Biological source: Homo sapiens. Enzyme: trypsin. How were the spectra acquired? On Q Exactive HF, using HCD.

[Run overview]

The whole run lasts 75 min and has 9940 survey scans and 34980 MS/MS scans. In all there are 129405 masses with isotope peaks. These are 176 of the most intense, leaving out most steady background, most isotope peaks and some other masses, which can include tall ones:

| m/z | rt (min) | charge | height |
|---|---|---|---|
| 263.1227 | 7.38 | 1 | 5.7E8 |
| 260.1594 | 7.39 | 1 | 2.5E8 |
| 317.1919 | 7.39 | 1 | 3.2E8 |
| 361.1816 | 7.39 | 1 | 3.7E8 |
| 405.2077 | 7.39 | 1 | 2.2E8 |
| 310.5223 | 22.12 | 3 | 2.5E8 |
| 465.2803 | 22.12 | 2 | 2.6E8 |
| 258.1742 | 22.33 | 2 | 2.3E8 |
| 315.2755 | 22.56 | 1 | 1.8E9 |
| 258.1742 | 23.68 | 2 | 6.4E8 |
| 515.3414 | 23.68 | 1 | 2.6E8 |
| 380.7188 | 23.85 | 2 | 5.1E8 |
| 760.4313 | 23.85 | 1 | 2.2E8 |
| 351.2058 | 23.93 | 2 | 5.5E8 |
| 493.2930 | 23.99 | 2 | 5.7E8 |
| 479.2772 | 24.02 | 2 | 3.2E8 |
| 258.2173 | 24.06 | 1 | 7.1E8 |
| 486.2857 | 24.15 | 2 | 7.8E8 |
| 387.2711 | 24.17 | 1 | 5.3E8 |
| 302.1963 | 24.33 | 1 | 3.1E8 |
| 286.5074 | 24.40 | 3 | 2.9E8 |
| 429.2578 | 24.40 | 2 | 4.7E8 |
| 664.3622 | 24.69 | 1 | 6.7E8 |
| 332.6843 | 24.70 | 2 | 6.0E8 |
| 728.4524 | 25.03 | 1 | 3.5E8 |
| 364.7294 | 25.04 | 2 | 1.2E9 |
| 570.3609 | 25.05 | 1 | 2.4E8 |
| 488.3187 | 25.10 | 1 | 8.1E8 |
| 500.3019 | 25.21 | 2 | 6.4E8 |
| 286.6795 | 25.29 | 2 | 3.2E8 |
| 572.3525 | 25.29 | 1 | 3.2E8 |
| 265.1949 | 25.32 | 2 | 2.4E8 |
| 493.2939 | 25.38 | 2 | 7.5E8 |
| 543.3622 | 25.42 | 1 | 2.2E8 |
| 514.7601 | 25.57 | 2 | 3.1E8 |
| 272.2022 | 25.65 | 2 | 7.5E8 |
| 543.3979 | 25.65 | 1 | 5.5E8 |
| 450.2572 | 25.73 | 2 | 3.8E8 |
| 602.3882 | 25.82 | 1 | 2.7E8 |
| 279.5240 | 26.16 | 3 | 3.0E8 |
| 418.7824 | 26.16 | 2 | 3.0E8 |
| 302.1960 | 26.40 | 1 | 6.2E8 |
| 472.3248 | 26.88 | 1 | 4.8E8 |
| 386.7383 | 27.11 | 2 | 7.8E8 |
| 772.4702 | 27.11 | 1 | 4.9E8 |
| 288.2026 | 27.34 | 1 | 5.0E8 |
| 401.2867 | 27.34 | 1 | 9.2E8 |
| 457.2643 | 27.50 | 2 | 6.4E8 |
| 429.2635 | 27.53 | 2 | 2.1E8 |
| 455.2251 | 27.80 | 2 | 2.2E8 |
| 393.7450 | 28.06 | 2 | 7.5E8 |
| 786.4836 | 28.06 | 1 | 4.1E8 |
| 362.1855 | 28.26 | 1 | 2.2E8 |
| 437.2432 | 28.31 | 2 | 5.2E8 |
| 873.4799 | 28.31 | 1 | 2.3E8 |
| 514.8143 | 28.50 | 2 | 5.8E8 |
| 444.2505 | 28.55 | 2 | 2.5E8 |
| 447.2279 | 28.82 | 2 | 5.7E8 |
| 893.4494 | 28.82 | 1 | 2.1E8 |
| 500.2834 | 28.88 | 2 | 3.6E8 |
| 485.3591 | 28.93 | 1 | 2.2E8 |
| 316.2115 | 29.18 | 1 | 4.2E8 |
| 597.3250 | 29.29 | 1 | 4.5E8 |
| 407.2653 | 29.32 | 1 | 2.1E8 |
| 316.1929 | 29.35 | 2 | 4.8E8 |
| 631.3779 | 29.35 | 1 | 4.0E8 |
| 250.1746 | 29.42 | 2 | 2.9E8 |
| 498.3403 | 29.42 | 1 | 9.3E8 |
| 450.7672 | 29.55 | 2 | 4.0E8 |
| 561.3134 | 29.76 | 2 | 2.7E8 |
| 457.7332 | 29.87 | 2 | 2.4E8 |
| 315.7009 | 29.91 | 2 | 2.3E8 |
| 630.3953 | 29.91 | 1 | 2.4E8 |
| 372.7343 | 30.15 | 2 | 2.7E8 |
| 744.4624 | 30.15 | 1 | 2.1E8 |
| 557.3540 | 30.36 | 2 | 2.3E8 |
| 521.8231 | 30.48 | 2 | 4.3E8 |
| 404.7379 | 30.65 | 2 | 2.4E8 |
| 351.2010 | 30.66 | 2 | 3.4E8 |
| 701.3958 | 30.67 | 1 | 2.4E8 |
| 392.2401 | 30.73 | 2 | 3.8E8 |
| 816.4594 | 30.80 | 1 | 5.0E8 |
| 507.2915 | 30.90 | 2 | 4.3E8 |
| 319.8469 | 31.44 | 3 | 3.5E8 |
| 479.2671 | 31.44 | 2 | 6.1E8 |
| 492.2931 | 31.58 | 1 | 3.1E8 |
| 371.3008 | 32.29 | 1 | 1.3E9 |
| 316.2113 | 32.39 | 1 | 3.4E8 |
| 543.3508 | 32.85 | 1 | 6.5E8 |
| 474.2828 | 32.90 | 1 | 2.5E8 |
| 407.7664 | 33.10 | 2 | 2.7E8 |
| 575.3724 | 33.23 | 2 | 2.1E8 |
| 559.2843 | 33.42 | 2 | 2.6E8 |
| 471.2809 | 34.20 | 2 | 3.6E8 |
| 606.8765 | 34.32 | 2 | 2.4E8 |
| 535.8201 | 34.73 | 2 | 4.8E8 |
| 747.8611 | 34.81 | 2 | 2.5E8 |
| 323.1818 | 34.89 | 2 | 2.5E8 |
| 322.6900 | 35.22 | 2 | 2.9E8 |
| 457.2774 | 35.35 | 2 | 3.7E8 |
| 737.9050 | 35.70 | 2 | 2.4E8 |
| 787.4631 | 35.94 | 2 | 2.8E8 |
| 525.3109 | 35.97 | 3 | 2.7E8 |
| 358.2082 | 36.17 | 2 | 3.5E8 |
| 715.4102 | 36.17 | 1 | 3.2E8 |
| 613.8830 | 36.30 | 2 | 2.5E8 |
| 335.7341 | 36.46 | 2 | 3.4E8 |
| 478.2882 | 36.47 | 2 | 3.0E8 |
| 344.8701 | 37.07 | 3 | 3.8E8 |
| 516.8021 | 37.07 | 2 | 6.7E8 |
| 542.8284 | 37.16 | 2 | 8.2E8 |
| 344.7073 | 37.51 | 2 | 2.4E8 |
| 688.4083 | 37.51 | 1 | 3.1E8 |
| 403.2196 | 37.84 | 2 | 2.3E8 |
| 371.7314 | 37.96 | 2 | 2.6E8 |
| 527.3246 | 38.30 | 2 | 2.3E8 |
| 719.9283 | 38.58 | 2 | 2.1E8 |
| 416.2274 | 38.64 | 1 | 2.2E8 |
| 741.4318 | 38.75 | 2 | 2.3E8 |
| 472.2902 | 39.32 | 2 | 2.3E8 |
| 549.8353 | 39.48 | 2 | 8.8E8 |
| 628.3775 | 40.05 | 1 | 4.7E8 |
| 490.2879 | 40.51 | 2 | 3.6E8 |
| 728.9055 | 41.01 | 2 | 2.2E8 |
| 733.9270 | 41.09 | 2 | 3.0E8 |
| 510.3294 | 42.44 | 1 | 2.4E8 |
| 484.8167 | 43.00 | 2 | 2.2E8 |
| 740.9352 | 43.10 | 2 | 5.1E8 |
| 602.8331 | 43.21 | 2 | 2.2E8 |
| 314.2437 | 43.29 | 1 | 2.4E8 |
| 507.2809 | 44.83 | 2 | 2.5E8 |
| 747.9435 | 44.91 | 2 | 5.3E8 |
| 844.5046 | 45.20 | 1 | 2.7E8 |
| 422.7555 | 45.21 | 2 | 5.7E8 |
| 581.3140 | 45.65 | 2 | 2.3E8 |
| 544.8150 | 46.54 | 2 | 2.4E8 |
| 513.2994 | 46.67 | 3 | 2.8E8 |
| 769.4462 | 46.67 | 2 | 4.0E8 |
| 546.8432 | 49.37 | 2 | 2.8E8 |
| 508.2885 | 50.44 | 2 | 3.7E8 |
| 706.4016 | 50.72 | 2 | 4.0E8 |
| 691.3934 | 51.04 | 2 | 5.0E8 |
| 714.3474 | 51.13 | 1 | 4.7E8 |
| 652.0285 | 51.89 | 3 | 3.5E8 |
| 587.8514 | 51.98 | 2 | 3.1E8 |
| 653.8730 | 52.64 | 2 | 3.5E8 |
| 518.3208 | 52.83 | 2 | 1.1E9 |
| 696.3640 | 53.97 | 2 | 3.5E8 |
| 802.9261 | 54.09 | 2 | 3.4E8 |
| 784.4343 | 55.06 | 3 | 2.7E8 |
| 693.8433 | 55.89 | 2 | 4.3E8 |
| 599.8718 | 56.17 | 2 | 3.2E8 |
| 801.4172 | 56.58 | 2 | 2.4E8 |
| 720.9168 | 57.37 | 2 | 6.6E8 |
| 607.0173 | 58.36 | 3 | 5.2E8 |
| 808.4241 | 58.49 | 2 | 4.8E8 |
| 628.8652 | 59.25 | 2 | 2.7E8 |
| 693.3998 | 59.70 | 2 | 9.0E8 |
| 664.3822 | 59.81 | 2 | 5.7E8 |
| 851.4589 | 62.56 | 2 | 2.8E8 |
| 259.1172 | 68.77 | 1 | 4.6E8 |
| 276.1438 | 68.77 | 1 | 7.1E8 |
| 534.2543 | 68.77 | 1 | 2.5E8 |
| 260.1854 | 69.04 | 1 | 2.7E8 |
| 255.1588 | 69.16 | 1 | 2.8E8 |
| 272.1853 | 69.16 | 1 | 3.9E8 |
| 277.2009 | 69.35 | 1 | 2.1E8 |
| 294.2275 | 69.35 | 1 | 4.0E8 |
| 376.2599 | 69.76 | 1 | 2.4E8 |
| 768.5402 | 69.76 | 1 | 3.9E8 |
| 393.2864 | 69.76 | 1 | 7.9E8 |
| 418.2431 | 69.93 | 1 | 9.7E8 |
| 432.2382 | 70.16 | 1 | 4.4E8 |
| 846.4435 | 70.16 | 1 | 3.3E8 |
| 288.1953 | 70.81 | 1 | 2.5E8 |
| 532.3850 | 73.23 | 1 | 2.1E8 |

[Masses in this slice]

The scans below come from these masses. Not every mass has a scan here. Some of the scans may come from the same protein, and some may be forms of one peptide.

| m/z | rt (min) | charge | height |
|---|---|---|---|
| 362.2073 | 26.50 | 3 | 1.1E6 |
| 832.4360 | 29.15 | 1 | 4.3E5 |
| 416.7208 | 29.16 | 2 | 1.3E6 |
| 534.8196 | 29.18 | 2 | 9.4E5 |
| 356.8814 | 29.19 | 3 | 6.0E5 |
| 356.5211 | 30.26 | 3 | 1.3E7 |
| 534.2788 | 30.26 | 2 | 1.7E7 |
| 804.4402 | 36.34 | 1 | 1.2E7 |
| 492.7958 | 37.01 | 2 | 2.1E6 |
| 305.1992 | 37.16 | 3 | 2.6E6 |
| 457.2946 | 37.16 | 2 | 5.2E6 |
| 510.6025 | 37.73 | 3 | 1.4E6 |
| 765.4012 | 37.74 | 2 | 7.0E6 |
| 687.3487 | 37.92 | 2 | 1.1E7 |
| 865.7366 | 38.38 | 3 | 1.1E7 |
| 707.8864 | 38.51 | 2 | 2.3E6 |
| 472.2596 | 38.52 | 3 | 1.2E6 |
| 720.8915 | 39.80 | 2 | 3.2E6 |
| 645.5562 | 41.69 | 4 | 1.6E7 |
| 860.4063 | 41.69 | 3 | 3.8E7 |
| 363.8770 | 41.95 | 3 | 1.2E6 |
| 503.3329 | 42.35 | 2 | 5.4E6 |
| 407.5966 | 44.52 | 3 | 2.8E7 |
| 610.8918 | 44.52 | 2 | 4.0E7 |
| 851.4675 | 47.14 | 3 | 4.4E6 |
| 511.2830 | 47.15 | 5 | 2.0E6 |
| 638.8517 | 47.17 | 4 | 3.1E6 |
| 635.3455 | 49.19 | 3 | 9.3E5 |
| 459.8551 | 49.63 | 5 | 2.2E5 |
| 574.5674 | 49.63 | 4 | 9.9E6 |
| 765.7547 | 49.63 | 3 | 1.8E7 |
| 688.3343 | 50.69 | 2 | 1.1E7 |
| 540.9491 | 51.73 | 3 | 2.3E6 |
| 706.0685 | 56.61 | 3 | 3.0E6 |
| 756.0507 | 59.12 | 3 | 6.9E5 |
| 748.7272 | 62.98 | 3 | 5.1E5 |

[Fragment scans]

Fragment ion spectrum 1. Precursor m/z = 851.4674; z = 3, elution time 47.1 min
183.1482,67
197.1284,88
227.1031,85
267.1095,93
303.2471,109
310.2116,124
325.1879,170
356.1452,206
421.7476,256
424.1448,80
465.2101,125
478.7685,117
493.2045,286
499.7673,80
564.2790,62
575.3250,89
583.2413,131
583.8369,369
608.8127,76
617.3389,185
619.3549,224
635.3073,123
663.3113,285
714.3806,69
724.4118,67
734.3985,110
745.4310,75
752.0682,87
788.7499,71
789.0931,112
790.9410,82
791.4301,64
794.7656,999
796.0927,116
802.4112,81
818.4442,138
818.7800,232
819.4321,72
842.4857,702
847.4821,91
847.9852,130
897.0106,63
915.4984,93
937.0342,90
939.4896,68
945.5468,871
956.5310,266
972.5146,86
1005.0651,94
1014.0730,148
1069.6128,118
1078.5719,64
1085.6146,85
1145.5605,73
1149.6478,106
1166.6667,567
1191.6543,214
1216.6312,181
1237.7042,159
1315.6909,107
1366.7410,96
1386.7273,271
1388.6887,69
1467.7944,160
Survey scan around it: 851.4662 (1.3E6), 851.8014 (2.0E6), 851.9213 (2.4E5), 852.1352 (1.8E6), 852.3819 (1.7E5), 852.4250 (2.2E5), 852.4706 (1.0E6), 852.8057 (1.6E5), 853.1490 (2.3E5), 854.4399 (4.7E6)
Peak assignments: 617.3389 is y5, 745.4310 is y6, 842.4857 is y7, 421.7476 is y7++, 956.5310 is y8, 478.7685 is y8++, 1069.6128 is y9, 1166.6667 is y10, 583.8369 is y10++, 1237.7042 is y11, 619.3549 is y11++, 1366.7410 is y12, 1467.7944 is y13, 734.3985 is y13++, 790.9410 is y14++, 847.4821 is y15++, 897.0106 is y16++, 945.5468 is y17++, 1014.0730 is y18++, 1191.6543 is y21++, 794.7656 is y21+++, 818.4442 is y22+++, 663.3113 is b6, 972.5146 is b9, 1085.6146 is b10, 1315.6909 is b12, 1386.7273 is b13, 939.4896 is y8-NH3, 1149.6478 is y10-NH3, 575.3250 is y10-NH3++, 937.0342 is y17-NH3++, 1005.0651 is y18-H2O++, 197.1284 is PV internal, 227.1031 is PE internal, 267.1095 is EH internal, 310.2116 is PVL internal, 325.1879 is PLN internal, 356.1452 is PEE internal, 493.2045 is PEEH internal, 818.7800 is y22+++ iso1, 847.9852 is y15++ iso1
Assignment: VAPEEHPVLLTEAPLNPKANREK, almost certain

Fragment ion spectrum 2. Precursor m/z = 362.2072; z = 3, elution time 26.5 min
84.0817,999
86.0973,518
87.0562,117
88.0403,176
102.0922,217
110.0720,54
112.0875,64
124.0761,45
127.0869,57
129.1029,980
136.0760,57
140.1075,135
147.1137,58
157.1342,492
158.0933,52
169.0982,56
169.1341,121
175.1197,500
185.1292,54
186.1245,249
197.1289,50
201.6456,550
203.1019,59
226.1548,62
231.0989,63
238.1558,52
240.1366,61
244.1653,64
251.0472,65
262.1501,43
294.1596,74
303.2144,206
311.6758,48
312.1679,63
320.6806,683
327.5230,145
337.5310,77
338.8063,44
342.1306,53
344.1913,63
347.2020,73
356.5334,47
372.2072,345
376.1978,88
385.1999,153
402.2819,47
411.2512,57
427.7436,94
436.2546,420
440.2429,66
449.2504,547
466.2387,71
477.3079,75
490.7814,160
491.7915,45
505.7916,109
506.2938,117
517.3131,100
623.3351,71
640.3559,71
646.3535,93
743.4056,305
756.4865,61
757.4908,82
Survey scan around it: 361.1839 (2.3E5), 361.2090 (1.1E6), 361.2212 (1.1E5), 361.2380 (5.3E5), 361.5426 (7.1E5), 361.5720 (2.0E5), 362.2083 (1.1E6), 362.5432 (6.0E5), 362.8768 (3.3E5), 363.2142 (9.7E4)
Peak assignments: 175.1197 is y1, 303.2144 is y2, 402.2819 is y3, 201.6456 is y3++, 517.3131 is y4, 646.3535 is y5, 743.4056 is y6, 372.2072 is y6++, 436.2546 is y7++, 158.0933 is y1-NH3, 427.7436 is y7-NH3++, 87.0562 is a1, 186.1245 is a2, 356.5334 is prec-NH3+++, 342.1306 is PED internal, 84.0817 is imm(K-NH3), 88.0403 is imm(D), 112.0875 is imm(R-NH3)
Assignment: NVKPEDVKR, almost certain

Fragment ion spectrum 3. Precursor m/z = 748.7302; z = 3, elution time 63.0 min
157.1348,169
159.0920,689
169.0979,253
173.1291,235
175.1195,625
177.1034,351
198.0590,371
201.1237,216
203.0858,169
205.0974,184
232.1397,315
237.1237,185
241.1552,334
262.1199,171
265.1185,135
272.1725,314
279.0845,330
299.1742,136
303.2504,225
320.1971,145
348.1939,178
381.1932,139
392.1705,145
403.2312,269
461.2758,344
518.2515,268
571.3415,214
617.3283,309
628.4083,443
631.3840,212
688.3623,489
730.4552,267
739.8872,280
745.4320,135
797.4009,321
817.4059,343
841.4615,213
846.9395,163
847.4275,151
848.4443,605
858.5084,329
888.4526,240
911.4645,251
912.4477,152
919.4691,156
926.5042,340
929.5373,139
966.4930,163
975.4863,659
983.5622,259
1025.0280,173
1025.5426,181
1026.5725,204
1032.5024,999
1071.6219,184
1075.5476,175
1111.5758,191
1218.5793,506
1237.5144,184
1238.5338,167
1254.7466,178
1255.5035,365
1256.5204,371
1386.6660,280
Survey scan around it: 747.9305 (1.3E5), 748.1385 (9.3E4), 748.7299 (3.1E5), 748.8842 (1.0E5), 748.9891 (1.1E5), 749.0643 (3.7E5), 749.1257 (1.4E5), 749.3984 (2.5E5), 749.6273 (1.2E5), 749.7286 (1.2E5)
Peak assignments: 175.1195 is y1, 403.2312 is y3, 518.2515 is y4, 617.3283 is y5, 688.3623 is y6, 817.4059 is y7, 888.4526 is y8, 975.4863 is y9, 1032.5024 is y10, 1218.5793 is y11, 1386.6660 is y13, 348.1939 is b2, 461.2758 is b3, 631.3840 is b5, 730.4552 is b6, 858.5084 is b7, 157.1348 is a1, 320.1971 is a2, 169.0979 is PA internal, 159.0920 is imm(W)
Assignment: K(+56.03)YLLGVQPAWGSAEAVDIDR, more likely than not; or (+56.03)-KYLLGVQPAWGSAEAVDIDR, less likely

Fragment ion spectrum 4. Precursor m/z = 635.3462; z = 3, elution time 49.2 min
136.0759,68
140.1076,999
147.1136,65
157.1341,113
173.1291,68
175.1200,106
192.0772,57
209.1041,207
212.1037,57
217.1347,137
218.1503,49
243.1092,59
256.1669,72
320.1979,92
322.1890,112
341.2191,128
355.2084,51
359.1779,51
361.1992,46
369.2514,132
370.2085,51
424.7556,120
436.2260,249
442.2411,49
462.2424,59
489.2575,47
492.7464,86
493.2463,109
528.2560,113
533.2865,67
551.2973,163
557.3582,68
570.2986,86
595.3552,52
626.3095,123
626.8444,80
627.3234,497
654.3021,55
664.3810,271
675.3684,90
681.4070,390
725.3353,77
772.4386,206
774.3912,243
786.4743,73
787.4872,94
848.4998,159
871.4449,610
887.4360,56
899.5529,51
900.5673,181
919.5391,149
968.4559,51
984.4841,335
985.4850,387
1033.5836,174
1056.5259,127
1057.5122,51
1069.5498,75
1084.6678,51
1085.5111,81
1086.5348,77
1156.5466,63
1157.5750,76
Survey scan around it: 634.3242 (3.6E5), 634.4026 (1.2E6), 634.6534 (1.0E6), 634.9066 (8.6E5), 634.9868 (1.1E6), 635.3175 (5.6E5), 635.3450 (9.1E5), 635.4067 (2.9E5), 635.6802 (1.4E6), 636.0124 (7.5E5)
Peak assignments: 147.1136 is y1, 218.1503 is y2, 355.2084 is y3, 442.2411 is y4, 570.2986 is y6, 627.3234 is y7, 774.3912 is y8, 871.4449 is y9, 436.2260 is y9++, 985.4850 is y10, 493.2463 is y10++, 1056.5259 is y11, 209.1041 is b2, 322.1890 is b3, 551.2973 is b6, 664.3810 is b7, 848.4998 is b8, 424.7556 is b8++, 919.5391 is b9, 1033.5836 is b10, 968.4559 is y10-NH3, 361.1992 is b4-H2O, 462.2424 is b5-H2O, 533.2865 is b6-H2O, 212.1037 is NP internal, 256.1669 is K(+56.03)A internal, 369.2514 is ALK(+56.03) internal, 370.2085 is K(+56.03)AN internal
Assignment: AHLGTALK(+56.03)ANPFGGASHAK, highly likely

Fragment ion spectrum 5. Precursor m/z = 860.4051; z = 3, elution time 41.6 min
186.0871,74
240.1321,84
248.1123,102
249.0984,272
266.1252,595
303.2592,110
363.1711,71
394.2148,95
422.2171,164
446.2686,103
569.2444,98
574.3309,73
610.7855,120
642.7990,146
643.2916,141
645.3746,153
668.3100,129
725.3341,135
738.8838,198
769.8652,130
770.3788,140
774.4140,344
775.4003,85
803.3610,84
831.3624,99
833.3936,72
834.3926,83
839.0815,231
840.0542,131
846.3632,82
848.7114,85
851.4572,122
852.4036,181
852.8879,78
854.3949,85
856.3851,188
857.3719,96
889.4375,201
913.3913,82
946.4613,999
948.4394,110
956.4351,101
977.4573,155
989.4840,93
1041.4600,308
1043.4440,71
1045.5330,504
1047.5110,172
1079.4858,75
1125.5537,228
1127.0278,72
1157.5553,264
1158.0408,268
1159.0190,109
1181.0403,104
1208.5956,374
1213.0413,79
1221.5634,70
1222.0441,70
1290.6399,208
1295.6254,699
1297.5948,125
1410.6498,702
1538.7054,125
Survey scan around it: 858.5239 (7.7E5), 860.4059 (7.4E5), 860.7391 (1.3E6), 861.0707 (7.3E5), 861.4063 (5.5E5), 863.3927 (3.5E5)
Peak assignments: 446.2686 is y3, 574.3309 is y4, 645.3746 is y5, 774.4140 is y6, 889.4375 is y7, 946.4613 is y8, 1045.5330 is y9, 1208.5956 is y10, 1295.6254 is y11, 1410.6498 is y12, 769.8652 is y13++, 956.4351 is y17++, 1079.4858 is y19++, 1157.5553 is y21++, 1221.5634 is y22++, 266.1252 is b2, 422.2171 is b4, 569.2444 is b5, 668.3100 is b6, 725.3341 is b7, 363.1711 is b7++, 856.3851 is b8, 913.3913 is b9, 1041.4600 is b10, 642.7990 is b12++, 1213.0413 is y22-NH3++, 248.1123 is b2-H2O, 249.0984 is b2-NH3, 977.4573 is b10-CH4SO, 854.3949 is prec-H2O+++, 186.0871 is QG internal
Assignment: HQGVM(+15.99)VGMGQKDSYVGDEAQSK(+56.03)R, highly likely

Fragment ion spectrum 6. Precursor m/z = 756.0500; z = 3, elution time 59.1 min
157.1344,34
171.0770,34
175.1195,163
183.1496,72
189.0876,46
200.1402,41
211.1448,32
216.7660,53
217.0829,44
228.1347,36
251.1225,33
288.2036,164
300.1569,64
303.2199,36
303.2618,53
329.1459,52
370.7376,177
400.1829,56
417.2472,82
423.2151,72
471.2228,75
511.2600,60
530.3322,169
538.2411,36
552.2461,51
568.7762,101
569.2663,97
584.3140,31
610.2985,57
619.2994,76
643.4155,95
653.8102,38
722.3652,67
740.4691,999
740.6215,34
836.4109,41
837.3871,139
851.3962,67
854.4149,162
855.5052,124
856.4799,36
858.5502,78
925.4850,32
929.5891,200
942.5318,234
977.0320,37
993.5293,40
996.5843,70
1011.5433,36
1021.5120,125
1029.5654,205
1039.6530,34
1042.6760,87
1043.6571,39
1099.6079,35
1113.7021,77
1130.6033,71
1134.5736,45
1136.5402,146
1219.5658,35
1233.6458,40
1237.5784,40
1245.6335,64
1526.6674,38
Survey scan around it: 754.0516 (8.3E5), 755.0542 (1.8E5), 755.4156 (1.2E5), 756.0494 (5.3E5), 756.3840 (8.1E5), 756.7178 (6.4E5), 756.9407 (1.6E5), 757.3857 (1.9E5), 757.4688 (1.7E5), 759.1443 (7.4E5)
Peak assignments: 175.1195 is y1, 288.2036 is y2, 417.2472 is y3, 530.3322 is y4, 643.4155 is y5, 740.4691 is y6, 370.7376 is y6++, 855.5052 is y7, 942.5318 is y8, 1029.5654 is y9, 1130.6033 is y10, 1245.6335 is y11, 423.2151 is b3, 538.2411 is b4, 722.3652 is b5, 837.3871 is b6, 1021.5120 is b7, 511.2600 is b7++, 1136.5402 is b8, 568.7762 is b8++, 1237.5784 is b9, 619.2994 is b9++, 1526.6674 is b12, 1011.5433 is y9-H2O, 1219.5658 is b9-H2O, 610.2985 is b9-H2O++, 653.8102 is b10-H2O++, 171.0770 is TS-H2O internal, 183.1496 is PL-CO internal, 189.0876 is TS internal, 211.1448 is PL internal, 217.0829 is DT internal, 300.1569 is DK(+56.03) internal, 552.2461 is HDK(+56.03)D internal
Assignment: VWHDK(+56.03)DK(+56.03)DTSSDPLLELR, highly likely

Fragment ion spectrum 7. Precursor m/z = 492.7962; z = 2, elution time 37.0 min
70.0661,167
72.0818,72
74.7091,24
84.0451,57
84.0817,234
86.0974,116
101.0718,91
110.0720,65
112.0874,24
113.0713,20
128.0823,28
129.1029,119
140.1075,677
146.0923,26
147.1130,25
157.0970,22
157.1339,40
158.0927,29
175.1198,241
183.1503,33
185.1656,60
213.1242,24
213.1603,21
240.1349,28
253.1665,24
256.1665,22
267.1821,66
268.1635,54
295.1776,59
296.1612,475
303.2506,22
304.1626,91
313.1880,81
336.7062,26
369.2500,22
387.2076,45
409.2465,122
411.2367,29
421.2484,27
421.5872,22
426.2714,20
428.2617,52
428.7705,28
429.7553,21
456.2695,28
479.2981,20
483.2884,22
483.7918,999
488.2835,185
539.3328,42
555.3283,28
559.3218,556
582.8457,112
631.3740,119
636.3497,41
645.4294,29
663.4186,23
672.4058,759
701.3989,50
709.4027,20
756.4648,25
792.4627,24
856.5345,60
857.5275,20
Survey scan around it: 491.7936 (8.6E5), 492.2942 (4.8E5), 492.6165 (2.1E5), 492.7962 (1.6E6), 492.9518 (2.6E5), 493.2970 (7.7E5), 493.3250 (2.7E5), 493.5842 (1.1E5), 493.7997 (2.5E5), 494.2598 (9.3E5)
Peak assignments: 175.1198 is y1, 304.1626 is y2, 488.2835 is y3, 559.3218 is y4, 672.4058 is y5, 336.7062 is y5++, 856.5345 is y6, 428.7705 is y6++, 313.1880 is b2, 426.2714 is b3, 158.0927 is y1-NH3, 295.1776 is b2-H2O, 296.1612 is b2-NH3, 409.2465 is b3-NH3, 479.2981 is b4-H2O, 663.4186 is b5-H2O, 792.4627 is b6-H2O, 101.0718 is a1, 483.7918 is prec-H2O++, 256.1665 is AK(+56.03) internal, 369.2500 is K(+56.03)LA internal, 84.0451 is imm(E-H2O), 86.0974 is imm(L/I), 112.0874 is imm(R-NH3)
Assignment: QK(+56.03)LAK(+56.03)ER, highly likely

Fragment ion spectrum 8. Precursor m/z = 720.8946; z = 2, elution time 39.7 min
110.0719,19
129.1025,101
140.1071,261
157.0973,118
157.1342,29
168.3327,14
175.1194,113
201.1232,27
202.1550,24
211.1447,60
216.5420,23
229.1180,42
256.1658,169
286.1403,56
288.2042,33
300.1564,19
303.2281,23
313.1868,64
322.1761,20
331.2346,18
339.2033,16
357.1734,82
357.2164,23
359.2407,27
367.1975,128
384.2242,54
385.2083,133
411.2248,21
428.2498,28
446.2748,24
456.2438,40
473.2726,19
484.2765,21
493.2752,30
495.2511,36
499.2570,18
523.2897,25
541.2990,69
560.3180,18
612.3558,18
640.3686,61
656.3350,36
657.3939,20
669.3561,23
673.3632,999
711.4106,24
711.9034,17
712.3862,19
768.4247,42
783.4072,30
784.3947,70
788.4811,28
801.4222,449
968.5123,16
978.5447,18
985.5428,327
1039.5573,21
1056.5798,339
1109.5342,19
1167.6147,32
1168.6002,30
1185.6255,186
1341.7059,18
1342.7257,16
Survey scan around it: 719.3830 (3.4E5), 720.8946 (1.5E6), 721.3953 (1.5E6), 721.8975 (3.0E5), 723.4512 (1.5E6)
Peak assignments: 175.1194 is y1, 288.2042 is y2, 359.2407 is y3, 446.2748 is y4, 560.3180 is y5, 985.5428 is y8, 493.2752 is y8++, 1056.5798 is y9, 1185.6255 is y10, 1341.7059 is y12, 157.0973 is b2, 256.1658 is b3, 385.2083 is b4, 456.2438 is b5, 968.5123 is y8-NH3, 1039.5573 is y9-NH3, 1167.6147 is y10-H2O, 1168.6002 is y10-NH3, 367.1975 is b4-H2O, 129.1025 is a2, 357.2164 is a4, 428.2498 is a5, 712.3862 is prec-NH3++, 286.1403 is GVE internal, 300.1564 is VEA internal
Assignment: VGVEAK(+72.02)QPNSAIR, more likely than not

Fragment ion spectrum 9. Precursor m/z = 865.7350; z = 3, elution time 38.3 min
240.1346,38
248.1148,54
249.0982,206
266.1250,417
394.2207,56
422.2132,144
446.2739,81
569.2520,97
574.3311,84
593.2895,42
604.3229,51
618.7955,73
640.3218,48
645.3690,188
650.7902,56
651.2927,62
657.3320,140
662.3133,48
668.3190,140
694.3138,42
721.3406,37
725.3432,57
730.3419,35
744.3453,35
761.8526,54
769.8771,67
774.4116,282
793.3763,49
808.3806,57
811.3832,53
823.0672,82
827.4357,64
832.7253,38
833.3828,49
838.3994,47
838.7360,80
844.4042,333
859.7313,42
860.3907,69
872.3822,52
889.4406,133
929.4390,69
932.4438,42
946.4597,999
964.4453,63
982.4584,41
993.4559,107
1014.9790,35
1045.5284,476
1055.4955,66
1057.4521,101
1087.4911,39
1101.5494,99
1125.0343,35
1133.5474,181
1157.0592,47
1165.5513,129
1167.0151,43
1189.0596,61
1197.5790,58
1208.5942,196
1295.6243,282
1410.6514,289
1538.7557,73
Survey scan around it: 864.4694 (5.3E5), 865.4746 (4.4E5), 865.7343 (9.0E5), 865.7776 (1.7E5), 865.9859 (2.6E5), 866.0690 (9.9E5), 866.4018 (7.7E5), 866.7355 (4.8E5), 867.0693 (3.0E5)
Peak assignments: 964.4453 is y17++, 1087.4911 is y19++, 1165.5513 is y21++, 266.1250 is b2, 422.2132 is b4, 569.2520 is b5, 668.3190 is b6, 725.3432 is b7, 833.3828 is y14-NH3++, 1055.4955 is y19-CH4SO++, 1133.5474 is y21-CH4SO++, 248.1148 is b2-H2O, 249.0982 is b2-NH3, 604.3229 is b6-CH4SO, 651.2927 is b6-NH3, 394.2207 is a4, 640.3218 is a6, 844.4042 is prec-CH4SO+++, 859.7313 is prec-H2O+++
Assignment: HQGVM(+15.99)VGMGQK(+72.02)DSYVGDEAQSKR, less likely; or HQGVM(+15.99)VGMGQKDSYVGDEAQSK(+72.02)R, less likely

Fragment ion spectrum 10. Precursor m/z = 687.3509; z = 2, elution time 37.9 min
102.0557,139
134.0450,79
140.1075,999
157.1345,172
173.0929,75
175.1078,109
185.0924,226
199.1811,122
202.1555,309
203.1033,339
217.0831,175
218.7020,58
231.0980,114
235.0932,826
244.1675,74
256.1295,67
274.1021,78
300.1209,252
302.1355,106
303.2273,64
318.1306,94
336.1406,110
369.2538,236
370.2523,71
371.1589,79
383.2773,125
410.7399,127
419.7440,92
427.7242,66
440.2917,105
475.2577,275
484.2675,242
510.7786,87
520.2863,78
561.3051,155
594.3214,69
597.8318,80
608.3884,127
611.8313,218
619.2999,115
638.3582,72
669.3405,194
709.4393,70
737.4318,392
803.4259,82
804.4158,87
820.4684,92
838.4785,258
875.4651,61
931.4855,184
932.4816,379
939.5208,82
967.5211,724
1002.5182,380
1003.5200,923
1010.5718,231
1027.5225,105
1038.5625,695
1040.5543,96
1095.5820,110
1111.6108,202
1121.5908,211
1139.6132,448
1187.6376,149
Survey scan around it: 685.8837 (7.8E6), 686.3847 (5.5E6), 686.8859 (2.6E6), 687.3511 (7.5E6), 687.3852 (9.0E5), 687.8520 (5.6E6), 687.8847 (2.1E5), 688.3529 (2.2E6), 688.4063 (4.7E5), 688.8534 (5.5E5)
Peak assignments: 134.0450 is y1, 235.0932 is y2, 336.1406 is y3, 383.2773 is b3, 608.3884 is b6, 737.4318 is b7, 838.4785 is b8, 419.7440 is b8++, 967.5211 is b9, 484.2675 is b9++, 1038.5625 is b10, 1139.6132 is b11, 217.0831 is y2-H2O, 318.1306 is y3-H2O, 820.4684 is b8-H2O, 410.7399 is b8-H2O++, 475.2577 is b9-H2O++, 510.7786 is b10-H2O++, 1121.5908 is b11-H2O, 561.3051 is b11-H2O++, 611.8313 is b12-H2O++, 199.1811 is a2, 709.4393 is a7, 1111.6108 is a11, 173.0929 is AT internal, 175.1078 is TT-CO internal, 185.0924 is TT-H2O internal, 203.1033 is TT internal, 231.0980 is ET internal, 302.1355 is AET internal, 102.0557 is imm(E)
Assignment: LIRGPAETEATTD, almost certain

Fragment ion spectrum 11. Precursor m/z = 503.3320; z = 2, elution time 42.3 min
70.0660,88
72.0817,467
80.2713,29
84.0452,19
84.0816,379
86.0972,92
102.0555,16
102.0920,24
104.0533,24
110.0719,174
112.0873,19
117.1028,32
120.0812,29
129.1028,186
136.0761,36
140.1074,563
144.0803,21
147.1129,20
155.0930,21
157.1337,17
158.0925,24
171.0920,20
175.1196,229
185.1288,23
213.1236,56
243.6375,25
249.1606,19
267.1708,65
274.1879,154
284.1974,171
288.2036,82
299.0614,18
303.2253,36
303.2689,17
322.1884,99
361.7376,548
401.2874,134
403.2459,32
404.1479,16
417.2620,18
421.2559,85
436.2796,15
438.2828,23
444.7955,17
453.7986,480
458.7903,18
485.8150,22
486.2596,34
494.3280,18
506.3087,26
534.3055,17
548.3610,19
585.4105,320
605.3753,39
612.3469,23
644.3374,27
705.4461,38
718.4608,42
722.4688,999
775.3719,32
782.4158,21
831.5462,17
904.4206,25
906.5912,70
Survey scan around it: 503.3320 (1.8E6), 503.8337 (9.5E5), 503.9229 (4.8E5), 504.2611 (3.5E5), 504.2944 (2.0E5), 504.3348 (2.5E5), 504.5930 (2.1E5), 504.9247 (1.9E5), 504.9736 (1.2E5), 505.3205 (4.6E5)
Peak assignments: 175.1196 is y1, 288.2036 is y2, 401.2874 is y3, 585.4105 is y4, 722.4688 is y5, 361.7376 is y5++, 185.1288 is b2, 284.1974 is b3, 421.2559 is b4, 605.3753 is b5, 718.4608 is b6, 831.5462 is b7, 158.0925 is y1-NH3, 705.4461 is y5-NH3, 403.2459 is b4-H2O, 157.1337 is a2, 494.3280 is prec-H2O++, 322.1884 is HK(+56.03) internal, 72.0817 is imm(V), 86.0972 is imm(L/I), 110.0719 is imm(H), 112.0873 is imm(R-NH3)
Assignment: ALVHK(+56.03)LLR, highly likely

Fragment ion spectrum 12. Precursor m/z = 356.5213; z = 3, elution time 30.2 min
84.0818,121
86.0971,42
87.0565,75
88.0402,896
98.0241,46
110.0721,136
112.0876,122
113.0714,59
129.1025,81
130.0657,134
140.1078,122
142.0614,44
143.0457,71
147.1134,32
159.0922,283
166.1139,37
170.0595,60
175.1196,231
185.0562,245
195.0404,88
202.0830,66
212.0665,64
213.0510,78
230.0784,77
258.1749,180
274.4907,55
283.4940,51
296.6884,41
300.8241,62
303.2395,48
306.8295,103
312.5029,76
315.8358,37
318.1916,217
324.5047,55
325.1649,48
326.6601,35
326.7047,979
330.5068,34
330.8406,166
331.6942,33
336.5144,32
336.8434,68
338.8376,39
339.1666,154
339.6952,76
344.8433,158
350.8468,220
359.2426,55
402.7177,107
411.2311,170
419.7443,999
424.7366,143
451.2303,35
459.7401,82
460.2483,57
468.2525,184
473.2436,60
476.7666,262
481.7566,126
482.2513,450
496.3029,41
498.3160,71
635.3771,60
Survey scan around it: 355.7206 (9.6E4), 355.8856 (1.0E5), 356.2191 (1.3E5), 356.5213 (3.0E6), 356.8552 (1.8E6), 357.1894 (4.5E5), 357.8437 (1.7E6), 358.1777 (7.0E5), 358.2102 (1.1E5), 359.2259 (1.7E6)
Peak assignments: 175.1196 is y1, 166.1139 is y2++, 258.1749 is y3++, 326.7047 is y4++, 419.7443 is y5++, 476.7666 is y6++, 230.0784 is b2, 498.3160 is y3-NH3, 635.3771 is y4-NH3, 318.1916 is y4-NH3++, 411.2311 is y5-NH3++, 468.2525 is y6-NH3++, 212.0665 is b2-H2O, 213.0510 is b2-NH3, 88.0402 is a1, 202.0830 is a2, 350.8468 is prec-NH3+++, 87.0565 is imm(N), 110.0721 is imm(H), 112.0876 is imm(R-NH3), 159.0922 is imm(W)
Assignment: DNWHK(+56.03)RR, highly likely

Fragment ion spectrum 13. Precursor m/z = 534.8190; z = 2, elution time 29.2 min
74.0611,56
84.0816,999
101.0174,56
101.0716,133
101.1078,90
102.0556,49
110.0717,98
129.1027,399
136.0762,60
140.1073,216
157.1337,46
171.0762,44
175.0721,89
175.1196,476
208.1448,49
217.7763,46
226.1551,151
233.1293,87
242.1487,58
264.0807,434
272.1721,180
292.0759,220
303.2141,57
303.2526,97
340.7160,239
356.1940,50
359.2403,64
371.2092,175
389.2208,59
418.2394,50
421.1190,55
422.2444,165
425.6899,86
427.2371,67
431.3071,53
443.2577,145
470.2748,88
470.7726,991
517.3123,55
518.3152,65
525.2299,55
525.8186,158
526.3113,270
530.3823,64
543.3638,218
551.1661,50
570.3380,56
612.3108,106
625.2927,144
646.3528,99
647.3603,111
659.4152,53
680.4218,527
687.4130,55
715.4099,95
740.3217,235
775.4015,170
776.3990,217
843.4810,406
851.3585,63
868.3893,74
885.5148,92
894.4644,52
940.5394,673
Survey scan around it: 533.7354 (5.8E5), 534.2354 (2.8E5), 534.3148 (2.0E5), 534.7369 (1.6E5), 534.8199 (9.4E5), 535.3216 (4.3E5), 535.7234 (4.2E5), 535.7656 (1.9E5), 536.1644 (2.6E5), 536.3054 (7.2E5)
Peak assignments: 175.1196 is y1, 359.2403 is y2, 543.3638 is y3, 680.4218 is y4, 340.7160 is y4++, 843.4810 is y5, 422.2444 is y5++, 940.5394 is y6, 470.7726 is y6++, 226.1551 is b2, 389.2208 is b3, 208.1448 is b2-H2O, 371.2092 is b3-H2O, 101.1078 is a1, 525.8186 is prec-H2O++, 526.3113 is prec-NH3++, 84.0816 is imm(K-NH3), 110.0717 is imm(H), 136.0762 is imm(Y)
Assignment: KPYHK(+56.03)K(+56.03)R, highly likely

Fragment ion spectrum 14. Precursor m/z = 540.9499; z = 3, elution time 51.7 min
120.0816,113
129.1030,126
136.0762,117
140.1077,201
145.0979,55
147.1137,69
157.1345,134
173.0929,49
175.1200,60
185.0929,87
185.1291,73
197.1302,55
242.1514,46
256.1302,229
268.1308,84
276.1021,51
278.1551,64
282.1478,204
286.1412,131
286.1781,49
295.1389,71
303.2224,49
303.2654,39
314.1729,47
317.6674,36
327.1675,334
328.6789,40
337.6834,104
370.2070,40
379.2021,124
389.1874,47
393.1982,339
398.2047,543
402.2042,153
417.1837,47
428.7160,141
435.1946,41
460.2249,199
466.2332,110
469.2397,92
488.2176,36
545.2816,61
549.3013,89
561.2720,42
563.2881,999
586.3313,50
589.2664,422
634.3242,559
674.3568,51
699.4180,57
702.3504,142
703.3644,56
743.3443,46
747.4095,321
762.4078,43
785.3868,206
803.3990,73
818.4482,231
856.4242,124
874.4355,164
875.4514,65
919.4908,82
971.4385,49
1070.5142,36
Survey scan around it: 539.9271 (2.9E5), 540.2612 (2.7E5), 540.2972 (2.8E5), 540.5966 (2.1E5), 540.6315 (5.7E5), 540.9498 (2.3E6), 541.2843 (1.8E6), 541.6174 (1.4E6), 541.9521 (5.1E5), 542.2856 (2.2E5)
Peak assignments: 147.1137 is y1, 278.1551 is y2, 379.2021 is y3, 466.2332 is y4, 563.2881 is y5, 282.1478 is y5++, 634.3242 is y6, 317.6674 is y6++, 747.4095 is y7, 818.4482 is y8, 919.4908 is y9, 460.2249 is b3, 589.2664 is b4, 295.1389 is b4++, 702.3504 is b5, 803.3990 is b6, 402.2042 is b6++, 874.4355 is b7, 129.1030 is y1-H2O, 545.2816 is y5-H2O, 785.3868 is b6-H2O, 393.1982 is b6-H2O++, 856.4242 is b7-H2O, 428.7160 is b7-H2O++, 561.2720 is a4, 674.3568 is a5, 145.0979 is TA-CO internal, 157.1345 is AL-CO internal, 173.0929 is TA internal, 185.0929 is PS internal, 185.1291 is AL internal, 256.1302 is APS internal, 268.1308 is PST-H2O internal, 286.1412 is PST internal, 286.1781 is ITA internal, 417.1837 is PSTM internal
Assignment: MQK(+72.02)EITALAPSTMK, about even

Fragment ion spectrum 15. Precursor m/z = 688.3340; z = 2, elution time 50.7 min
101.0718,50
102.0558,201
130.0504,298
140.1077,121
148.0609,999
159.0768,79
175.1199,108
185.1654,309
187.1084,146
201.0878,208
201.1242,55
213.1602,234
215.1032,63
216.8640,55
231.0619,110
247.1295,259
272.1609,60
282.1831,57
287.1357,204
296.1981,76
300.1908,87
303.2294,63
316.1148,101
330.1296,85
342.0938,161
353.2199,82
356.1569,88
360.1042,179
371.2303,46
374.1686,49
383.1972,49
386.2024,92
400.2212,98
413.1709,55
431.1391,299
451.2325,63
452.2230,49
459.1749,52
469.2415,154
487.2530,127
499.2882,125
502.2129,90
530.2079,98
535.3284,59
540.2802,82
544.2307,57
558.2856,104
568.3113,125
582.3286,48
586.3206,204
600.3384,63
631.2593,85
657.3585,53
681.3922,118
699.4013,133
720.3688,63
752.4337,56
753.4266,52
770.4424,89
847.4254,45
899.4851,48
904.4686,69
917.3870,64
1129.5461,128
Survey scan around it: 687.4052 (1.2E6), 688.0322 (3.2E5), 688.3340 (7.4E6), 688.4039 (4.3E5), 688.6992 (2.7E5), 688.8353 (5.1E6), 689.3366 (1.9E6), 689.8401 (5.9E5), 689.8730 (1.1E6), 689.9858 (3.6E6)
Peak assignments: 148.0609 is y1, 247.1295 is y2, 213.1602 is b2, 300.1908 is b3, 371.2303 is b4, 499.2882 is b5, 586.3206 is b6, 699.4013 is b7, 770.4424 is b8, 899.4851 is b9, 1129.5461 is b11, 130.0504 is y1-H2O, 459.1749 is y4-H2O, 282.1831 is b3-H2O, 353.2199 is b4-H2O, 568.3113 is b6-H2O, 681.3922 is b7-H2O, 752.4337 is b8-H2O, 185.1654 is a2, 159.0768 is SA internal, 187.1084 is VS internal, 201.0878 is AE internal, 201.1242 is SL internal, 215.1032 is DV internal, 231.0619 is DD internal, 272.1609 is SLA internal, 287.1357 is SAQ internal, 316.1148 is AED internal, 330.1296 is DDV internal, 342.0938 is EDD-H2O internal, 360.1042 is EDD internal, 374.1686 is SAQS internal, 386.2024 is VSAQ internal, 400.2212 is AQSL internal, 431.1391 is AEDD internal, 101.0718 is imm(Q), 102.0558 is imm(E)
Assignment: IVSAQSLAEDDVE, almost certain

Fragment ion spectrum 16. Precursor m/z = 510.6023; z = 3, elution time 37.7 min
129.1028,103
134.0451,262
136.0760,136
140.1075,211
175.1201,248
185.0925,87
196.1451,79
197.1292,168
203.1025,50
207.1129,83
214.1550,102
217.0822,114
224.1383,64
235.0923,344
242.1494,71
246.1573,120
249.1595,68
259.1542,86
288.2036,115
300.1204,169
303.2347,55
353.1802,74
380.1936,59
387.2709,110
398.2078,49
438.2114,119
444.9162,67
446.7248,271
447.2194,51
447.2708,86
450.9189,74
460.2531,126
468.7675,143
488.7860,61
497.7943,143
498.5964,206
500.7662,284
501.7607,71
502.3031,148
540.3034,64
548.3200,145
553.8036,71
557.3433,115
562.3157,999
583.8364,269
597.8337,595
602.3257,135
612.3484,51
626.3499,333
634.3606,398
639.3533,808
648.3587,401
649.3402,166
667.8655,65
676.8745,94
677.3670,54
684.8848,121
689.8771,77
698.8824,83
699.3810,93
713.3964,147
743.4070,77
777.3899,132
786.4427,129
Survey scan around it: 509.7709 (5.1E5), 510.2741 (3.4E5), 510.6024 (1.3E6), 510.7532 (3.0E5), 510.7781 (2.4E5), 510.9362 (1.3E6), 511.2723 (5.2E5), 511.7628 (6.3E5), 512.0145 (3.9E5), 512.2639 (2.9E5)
Compared with scan 10, this peptide measures about 156.10 Da heavier. Recurring here: that scan's y1 and y2. Moved by the same mass, divided by the ion's charge: scan 10's b8++ to 497.7943 (b9++ here), b9++ to 562.3157 (b10++ here).
Peak assignments: 134.0451 is y1, 235.0923 is y2, 447.2708 is b8++, 497.7943 is b9++, 562.3157 is b10++, 597.8337 is b11++, 648.3587 is b12++, 698.8824 is b13++, 217.0822 is y2-H2O, 488.7860 is b9-H2O++, 553.8036 is b10-NH3++, 639.3533 is b12-H2O++, 689.8771 is b13-H2O++, 699.3810 is b13++ iso1
Assignment: RLIRGPAETEATTD, highly likely

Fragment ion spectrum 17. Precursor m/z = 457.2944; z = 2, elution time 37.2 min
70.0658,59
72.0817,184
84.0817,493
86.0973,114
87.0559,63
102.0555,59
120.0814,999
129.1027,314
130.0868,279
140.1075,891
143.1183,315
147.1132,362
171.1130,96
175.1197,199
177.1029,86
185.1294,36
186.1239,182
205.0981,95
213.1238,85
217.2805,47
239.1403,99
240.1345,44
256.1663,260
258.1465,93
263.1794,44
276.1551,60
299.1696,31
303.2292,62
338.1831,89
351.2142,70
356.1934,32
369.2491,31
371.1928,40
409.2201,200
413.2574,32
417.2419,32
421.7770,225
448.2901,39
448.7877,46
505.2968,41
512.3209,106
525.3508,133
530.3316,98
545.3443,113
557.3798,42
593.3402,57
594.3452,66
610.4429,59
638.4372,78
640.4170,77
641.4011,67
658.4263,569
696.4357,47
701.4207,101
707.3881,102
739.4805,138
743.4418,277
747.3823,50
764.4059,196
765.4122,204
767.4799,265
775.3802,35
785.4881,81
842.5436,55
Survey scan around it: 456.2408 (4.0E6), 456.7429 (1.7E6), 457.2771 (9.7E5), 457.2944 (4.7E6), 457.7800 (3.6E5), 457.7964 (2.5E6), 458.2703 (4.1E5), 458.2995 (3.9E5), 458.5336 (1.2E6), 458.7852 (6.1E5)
Peak assignments: 147.1132 is y1, 276.1551 is y2, 545.3443 is y4, 658.4263 is y5, 842.5436 is y6, 421.7770 is y6++, 256.1663 is b2, 369.2491 is b3, 525.3508 is b4, 263.1794 is b4++, 638.4372 is b5, 767.4799 is b6, 129.1027 is y1-H2O, 130.0868 is y1-NH3, 258.1465 is y2-H2O, 640.4170 is y5-H2O, 641.4011 is y5-NH3, 239.1403 is b2-NH3, 610.4429 is a5, 739.4805 is a6, 448.2901 is prec-H2O++, 448.7877 is prec-NH3++, 512.3209 is LRIE internal, 84.0817 is imm(K-NH3), 86.0973 is imm(L/I), 102.0555 is imm(E)
Assignment: AK(+56.03)LRIEK, highly likely

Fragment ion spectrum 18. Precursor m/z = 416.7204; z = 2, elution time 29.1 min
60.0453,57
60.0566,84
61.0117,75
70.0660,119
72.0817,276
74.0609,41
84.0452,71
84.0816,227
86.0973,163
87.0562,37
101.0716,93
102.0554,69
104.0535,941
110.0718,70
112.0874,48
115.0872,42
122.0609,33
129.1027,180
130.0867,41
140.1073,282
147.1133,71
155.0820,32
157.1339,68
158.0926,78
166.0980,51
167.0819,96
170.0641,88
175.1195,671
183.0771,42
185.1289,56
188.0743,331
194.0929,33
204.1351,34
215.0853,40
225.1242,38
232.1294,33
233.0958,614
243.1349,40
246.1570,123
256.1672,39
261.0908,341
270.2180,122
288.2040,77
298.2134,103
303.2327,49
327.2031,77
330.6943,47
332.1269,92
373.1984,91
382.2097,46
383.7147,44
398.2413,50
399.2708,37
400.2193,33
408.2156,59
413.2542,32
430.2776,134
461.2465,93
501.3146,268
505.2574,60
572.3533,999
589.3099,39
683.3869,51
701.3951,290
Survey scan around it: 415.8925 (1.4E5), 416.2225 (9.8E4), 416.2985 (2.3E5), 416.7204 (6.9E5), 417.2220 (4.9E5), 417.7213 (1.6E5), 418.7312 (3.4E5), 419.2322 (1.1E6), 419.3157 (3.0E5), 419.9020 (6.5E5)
Peak assignments: 175.1195 is y1, 246.1570 is y2, 430.2776 is y3, 501.3146 is y4, 572.3533 is y5, 701.3951 is y6, 261.0908 is b2, 332.1269 is b3, 158.0926 is y1-NH3, 413.2542 is y3-NH3, 683.3869 is y6-H2O, 233.0958 is a2, 256.1672 is AK(+56.03) internal, 327.2031 is AAK(+56.03) internal, 398.2413 is AAK(+56.03)A internal, 84.0452 is imm(E-H2O), 102.0554 is imm(E), 104.0535 is imm(M), 112.0874 is imm(R-NH3)
Assignment: MEAAK(+56.03)AR, highly likely

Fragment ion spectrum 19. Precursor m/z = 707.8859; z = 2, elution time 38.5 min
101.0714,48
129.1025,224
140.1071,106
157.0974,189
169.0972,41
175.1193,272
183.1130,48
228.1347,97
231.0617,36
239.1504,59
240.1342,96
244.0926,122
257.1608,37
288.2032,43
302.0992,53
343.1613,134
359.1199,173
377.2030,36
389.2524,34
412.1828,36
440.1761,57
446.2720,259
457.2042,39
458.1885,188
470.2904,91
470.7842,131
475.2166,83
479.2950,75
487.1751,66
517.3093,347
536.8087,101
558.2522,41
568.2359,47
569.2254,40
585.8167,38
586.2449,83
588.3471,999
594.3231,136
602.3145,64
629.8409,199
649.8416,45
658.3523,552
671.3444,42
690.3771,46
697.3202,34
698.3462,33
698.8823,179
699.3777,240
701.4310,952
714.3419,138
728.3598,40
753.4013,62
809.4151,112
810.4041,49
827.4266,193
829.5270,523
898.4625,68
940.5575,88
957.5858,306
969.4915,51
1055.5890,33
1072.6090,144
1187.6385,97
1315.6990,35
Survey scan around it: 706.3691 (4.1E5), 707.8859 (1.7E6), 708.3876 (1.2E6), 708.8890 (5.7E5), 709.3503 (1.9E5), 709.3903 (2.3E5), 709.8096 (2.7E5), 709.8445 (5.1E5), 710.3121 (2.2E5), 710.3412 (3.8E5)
Peak assignments: 175.1193 is y1, 288.2032 is y2, 389.2524 is y3, 446.2720 is y4, 517.3093 is y5, 588.3471 is y6, 701.4310 is y7, 829.5270 is y8, 957.5858 is y9, 479.2950 is y9++, 1072.6090 is y10, 536.8087 is y10++, 1187.6385 is y11, 594.3231 is y11++, 629.8409 is y12++, 1315.6990 is y13, 658.3523 is y13++, 157.0974 is b2, 228.1347 is b3, 343.1613 is b4, 458.1885 is b5, 586.2449 is b6, 714.3419 is b7, 827.4266 is b8, 898.4625 is b9, 969.4915 is b10, 940.5575 is y9-NH3, 470.2904 is y9-H2O++, 470.7842 is y9-NH3++, 1055.5890 is y10-NH3, 649.8416 is y13-NH3++, 440.1761 is b5-H2O, 568.2359 is b6-H2O, 569.2254 is b6-NH3, 697.3202 is b7-NH3, 809.4151 is b8-H2O, 810.4041 is b8-NH3, 129.1025 is a2, 558.2522 is a6, 698.8823 is prec-H2O++, 699.3777 is prec-NH3++, 231.0617 is DD internal, 244.0926 is DQ internal, 257.1608 is QK internal, 302.0992 is ADD internal, 359.1199 is DDQ internal, 101.0714 is imm(Q)
Assignment: VGADDQKIAAGTLR, almost certain

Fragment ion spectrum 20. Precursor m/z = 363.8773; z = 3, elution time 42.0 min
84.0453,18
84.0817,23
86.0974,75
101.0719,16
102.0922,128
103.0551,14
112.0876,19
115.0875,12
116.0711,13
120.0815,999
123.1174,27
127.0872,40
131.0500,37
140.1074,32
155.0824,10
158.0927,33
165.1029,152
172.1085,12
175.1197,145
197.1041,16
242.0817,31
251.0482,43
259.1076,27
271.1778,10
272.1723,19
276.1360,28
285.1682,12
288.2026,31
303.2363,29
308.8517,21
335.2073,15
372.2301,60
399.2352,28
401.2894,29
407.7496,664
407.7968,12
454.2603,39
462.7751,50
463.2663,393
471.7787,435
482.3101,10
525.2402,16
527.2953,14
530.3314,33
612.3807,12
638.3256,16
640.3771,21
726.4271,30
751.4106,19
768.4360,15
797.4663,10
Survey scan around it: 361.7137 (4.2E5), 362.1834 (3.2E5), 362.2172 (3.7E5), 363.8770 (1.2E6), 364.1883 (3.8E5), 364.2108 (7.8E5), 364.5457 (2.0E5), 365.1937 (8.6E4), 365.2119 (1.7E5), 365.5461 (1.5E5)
Peak assignments: 175.1197 is y1, 288.2026 is y2, 401.2894 is y3, 530.3314 is y4, 372.2301 is y6++, 407.7496 is y7++, 471.7787 is y8++, 276.1360 is b2, 158.0927 is y1-NH3, 271.1778 is y2-NH3, 335.2073 is y5-NH3++, 726.4271 is y6-NH3, 797.4663 is y7-NH3, 399.2352 is y7-NH3++, 462.7751 is y8-H2O++, 463.2663 is y8-NH3++, 259.1076 is b2-NH3, 285.1682 is AGR internal, 84.0453 is imm(E-H2O), 86.0974 is imm(L/I), 101.0719 is imm(Q), 112.0876 is imm(R-NH3), 120.0815 is imm(F)
Assignment: FQAGRELLR, almost certain

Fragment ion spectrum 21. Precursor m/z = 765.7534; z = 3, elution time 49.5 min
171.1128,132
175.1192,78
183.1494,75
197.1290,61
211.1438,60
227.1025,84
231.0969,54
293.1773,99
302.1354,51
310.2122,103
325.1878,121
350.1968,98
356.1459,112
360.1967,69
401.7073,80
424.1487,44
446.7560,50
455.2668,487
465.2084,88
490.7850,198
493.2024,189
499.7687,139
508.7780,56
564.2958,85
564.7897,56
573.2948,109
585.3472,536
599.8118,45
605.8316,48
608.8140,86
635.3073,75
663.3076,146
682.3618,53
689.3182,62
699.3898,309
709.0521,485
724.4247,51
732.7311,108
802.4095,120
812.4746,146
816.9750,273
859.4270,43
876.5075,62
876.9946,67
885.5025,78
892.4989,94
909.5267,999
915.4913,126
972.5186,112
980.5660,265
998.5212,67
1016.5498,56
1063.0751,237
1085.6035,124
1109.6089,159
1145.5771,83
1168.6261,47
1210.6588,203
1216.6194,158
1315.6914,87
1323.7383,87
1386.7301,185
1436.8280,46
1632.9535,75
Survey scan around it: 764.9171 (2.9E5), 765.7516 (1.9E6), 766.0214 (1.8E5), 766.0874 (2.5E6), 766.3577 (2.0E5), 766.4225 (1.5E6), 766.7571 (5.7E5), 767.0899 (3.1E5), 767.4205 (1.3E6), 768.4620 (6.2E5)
Against scan 1, the neutral mass is about 257.14 Da lighter. Recurring here: scan 1's b6, b9, b10, b12 and b13. Moved by the same mass, divided by the ion's charge: that scan's y5 to 360.1967 (y3 here), y7 to 585.3472 (y5 here), y7++ to 293.1773 (y5++ here), y8 to 699.3898 (y6 here), y8++ to 350.1968 (y6++ here).
Peak assignments: 175.1192 is y1, 360.1967 is y3, 585.3472 is y5, 293.1773 is y5++, 699.3898 is y6, 350.1968 is y6++, 812.4746 is y7, 909.5267 is y8, 455.2668 is y8++, 980.5660 is y9, 490.7850 is y9++, 1109.6089 is y10, 1210.6588 is y11, 605.8316 is y11++, 1323.7383 is y12, 1436.8280 is y13, 1632.9535 is y15, 816.9750 is y15++, 885.5025 is y16++, 1063.0751 is y19++, 709.0521 is y19+++, 732.7311 is y20+++, 171.1128 is b2, 663.3076 is b6, 859.4270 is b8, 972.5186 is b9, 1085.6035 is b10, 1315.6914 is b12, 1386.7301 is b13, 682.3618 is y6-NH3, 892.4989 is y8-NH3, 446.7560 is y8-NH3++, 876.5075 is y16-H2O++, 876.9946 is y16-NH3++, 1168.6261 is b11-H2O, 183.1494 is PL-CO internal, 197.1290 is PV internal, 211.1438 is PL internal, 227.1025 is PE internal, 231.0969 is TE internal, 302.1354 is TEA internal, 310.2122 is PVL internal, 325.1878 is PLN internal, 356.1459 is PEE internal, 493.2024 is PEEH internal
Assignment: VAPEEHPVLLTEAPLNPKANR, almost certain

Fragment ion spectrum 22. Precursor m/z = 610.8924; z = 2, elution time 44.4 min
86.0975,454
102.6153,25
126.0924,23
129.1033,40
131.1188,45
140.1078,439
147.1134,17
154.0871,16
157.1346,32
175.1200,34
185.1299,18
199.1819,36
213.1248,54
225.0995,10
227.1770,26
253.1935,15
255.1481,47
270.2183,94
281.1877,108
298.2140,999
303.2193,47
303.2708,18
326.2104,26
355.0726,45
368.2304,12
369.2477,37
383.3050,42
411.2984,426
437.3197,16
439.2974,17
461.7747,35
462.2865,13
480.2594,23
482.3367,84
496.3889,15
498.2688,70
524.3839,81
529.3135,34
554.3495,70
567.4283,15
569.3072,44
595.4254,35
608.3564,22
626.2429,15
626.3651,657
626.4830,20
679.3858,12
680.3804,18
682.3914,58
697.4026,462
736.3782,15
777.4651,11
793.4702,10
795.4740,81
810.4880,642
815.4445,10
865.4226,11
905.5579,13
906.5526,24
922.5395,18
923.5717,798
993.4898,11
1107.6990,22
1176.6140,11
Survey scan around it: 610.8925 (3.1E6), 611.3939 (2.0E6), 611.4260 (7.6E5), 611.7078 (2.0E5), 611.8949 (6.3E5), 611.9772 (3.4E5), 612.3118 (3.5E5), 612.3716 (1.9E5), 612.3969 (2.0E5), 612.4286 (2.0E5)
Peak assignments: 147.1134 is y1, 303.2193 is y2, 529.3135 is y4, 626.3651 is y5, 697.4026 is y6, 810.4880 is y7, 923.5717 is y8, 462.2865 is y8++, 1107.6990 is y9, 554.3495 is y9++, 298.2140 is b2, 411.2984 is b3, 524.3839 is b4, 595.4254 is b5, 129.1033 is y1-H2O, 608.3564 is y5-H2O, 679.3858 is y6-H2O, 680.3804 is y6-NH3, 905.5579 is y8-H2O, 906.5526 is y8-NH3, 281.1877 is b2-NH3, 270.2183 is a2, 383.3050 is a3, 496.3889 is a4, 567.4283 is a5, 157.1346 is IA-CO internal, 185.1299 is IA internal, 199.1819 is II-CO internal, 227.1770 is II internal, 480.2594 is PPER internal, 482.3367 is K(+56.03)IIA internal, 86.0975 is imm(L/I)
Assignment: IK(+56.03)IIAPPERK, highly likely

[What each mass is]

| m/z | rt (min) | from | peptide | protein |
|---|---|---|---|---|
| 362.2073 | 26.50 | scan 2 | NVKPEDVKR | PMPCA |
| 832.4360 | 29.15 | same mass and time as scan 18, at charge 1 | MEAAK(+56.03)AR | SCRN2 |
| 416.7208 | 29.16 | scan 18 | MEAAK(+56.03)AR | SCRN2 |
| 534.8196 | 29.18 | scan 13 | KPYHK(+56.03)K(+56.03)R | RPS8 |
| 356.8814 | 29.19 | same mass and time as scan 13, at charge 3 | KPYHK(+56.03)K(+56.03)R | RPS8 |
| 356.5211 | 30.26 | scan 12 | DNWHK(+56.03)RR | RPS8 |
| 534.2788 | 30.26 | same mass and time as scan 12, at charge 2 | DNWHK(+56.03)RR | RPS8 |
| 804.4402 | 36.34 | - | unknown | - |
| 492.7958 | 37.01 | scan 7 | QK(+56.03)LAK(+56.03)ER | TOMM20 |
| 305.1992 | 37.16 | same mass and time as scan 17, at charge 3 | AK(+56.03)LRIEK | CDC37 |
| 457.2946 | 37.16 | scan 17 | AK(+56.03)LRIEK | CDC37 |
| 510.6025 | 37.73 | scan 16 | RLIRGPAETEATTD | TWF1 |
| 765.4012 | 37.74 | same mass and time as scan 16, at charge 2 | RLIRGPAETEATTD | TWF1 |
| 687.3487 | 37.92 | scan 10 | LIRGPAETEATTD | TWF1 |
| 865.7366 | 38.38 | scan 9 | HQGVM(+15.99)VGMGQK(+72.02)DSYVGDEAQSKR (only a guess) | ACTG1 (or a close relative), if the peptide is right |
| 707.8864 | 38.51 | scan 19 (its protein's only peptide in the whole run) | VGADDQKIAAGTLR | DPH5 (rests on one peptide) |
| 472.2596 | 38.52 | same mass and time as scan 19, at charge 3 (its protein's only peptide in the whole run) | VGADDQKIAAGTLR | DPH5 (rests on one peptide) |
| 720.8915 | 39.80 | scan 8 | VGVEAK(+72.02)QPNSAIR (uncertain) | RPS23, if the peptide is right |
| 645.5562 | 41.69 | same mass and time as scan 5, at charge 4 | HQGVM(+15.99)VGMGQKDSYVGDEAQSK(+56.03)R | ACTG1 (or a close relative) |
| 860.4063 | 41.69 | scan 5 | HQGVM(+15.99)VGMGQKDSYVGDEAQSK(+56.03)R | ACTG1 (or a close relative) |
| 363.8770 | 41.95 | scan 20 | FQAGRELLR | SCRN2 |
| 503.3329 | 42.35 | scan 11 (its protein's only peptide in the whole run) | ALVHK(+56.03)LLR | NDUFAF1 (rests on one peptide) |
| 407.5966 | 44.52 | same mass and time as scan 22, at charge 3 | IK(+56.03)IIAPPERK | ACTG1 (or a close relative) |
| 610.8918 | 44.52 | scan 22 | IK(+56.03)IIAPPERK | ACTG1 (or a close relative) |
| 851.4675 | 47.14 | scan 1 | VAPEEHPVLLTEAPLNPKANREK | ACTG1 (or a close relative) |
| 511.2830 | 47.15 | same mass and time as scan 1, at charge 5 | VAPEEHPVLLTEAPLNPKANREK | ACTG1 (or a close relative) |
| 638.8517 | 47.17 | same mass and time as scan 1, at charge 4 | VAPEEHPVLLTEAPLNPKANREK | ACTG1 (or a close relative) |
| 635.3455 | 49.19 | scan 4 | AHLGTALK(+56.03)ANPFGGASHAK | RPS23 |
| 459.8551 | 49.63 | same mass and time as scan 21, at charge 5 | VAPEEHPVLLTEAPLNPKANR | ACTG1 (or a close relative) |
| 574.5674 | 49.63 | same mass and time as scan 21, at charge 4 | VAPEEHPVLLTEAPLNPKANR | ACTG1 (or a close relative) |
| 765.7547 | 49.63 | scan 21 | VAPEEHPVLLTEAPLNPKANR | ACTG1 (or a close relative) |
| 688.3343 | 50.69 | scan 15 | IVSAQSLAEDDVE | TOMM20 |
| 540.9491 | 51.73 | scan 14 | MQK(+72.02)EITALAPSTMK (uncertain) | ACTG1 (or a close relative), if the peptide is right |
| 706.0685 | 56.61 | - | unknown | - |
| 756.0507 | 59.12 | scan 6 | VWHDK(+56.03)DK(+56.03)DTSSDPLLELR | WDR74 |
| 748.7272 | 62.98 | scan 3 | K(+56.03)YLLGVQPAWGSAEAVDIDR (site uncertain) | PMPCA |

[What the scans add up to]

- Scans 1, 5, 21 and 22: 4 peptides of Actin, cytoplasmic 2 (ACTG1, P63261). These scans cover residues 40-62, 96-118 and 327-336 of its 375 residues. Each could also come from a close relative. Scans 9 and 14 may belong here too.
- Scans 2 and 3: 2 peptides of Mitochondrial-processing peptidase subunit alpha (PMPCA, Q10713). These scans cover residues 269-288 and 471-479 of its 525 residues.
- Scans 7 and 15: 2 peptides of Mitochondrial import receptor subunit TOM20 homolog (TOMM20, Q15388). These scans cover residues 45-51 and 133-145 of its 145 residues.
- Scans 10 and 16: 2 peptides of Twinfilin-1 (TWF1, Q12792). These scans cover residues 337-350 of its 350 residues.
- Scans 12 and 13: 2 peptides of Small ribosomal subunit protein eS8 (RPS8, P62241). These scans cover residues 6-12 and 19-25 of its 208 residues.
- Scans 18 and 20: 2 peptides of Secernin-2 (SCRN2, Q96FV2). These scans cover residues 239-254 of its 425 residues.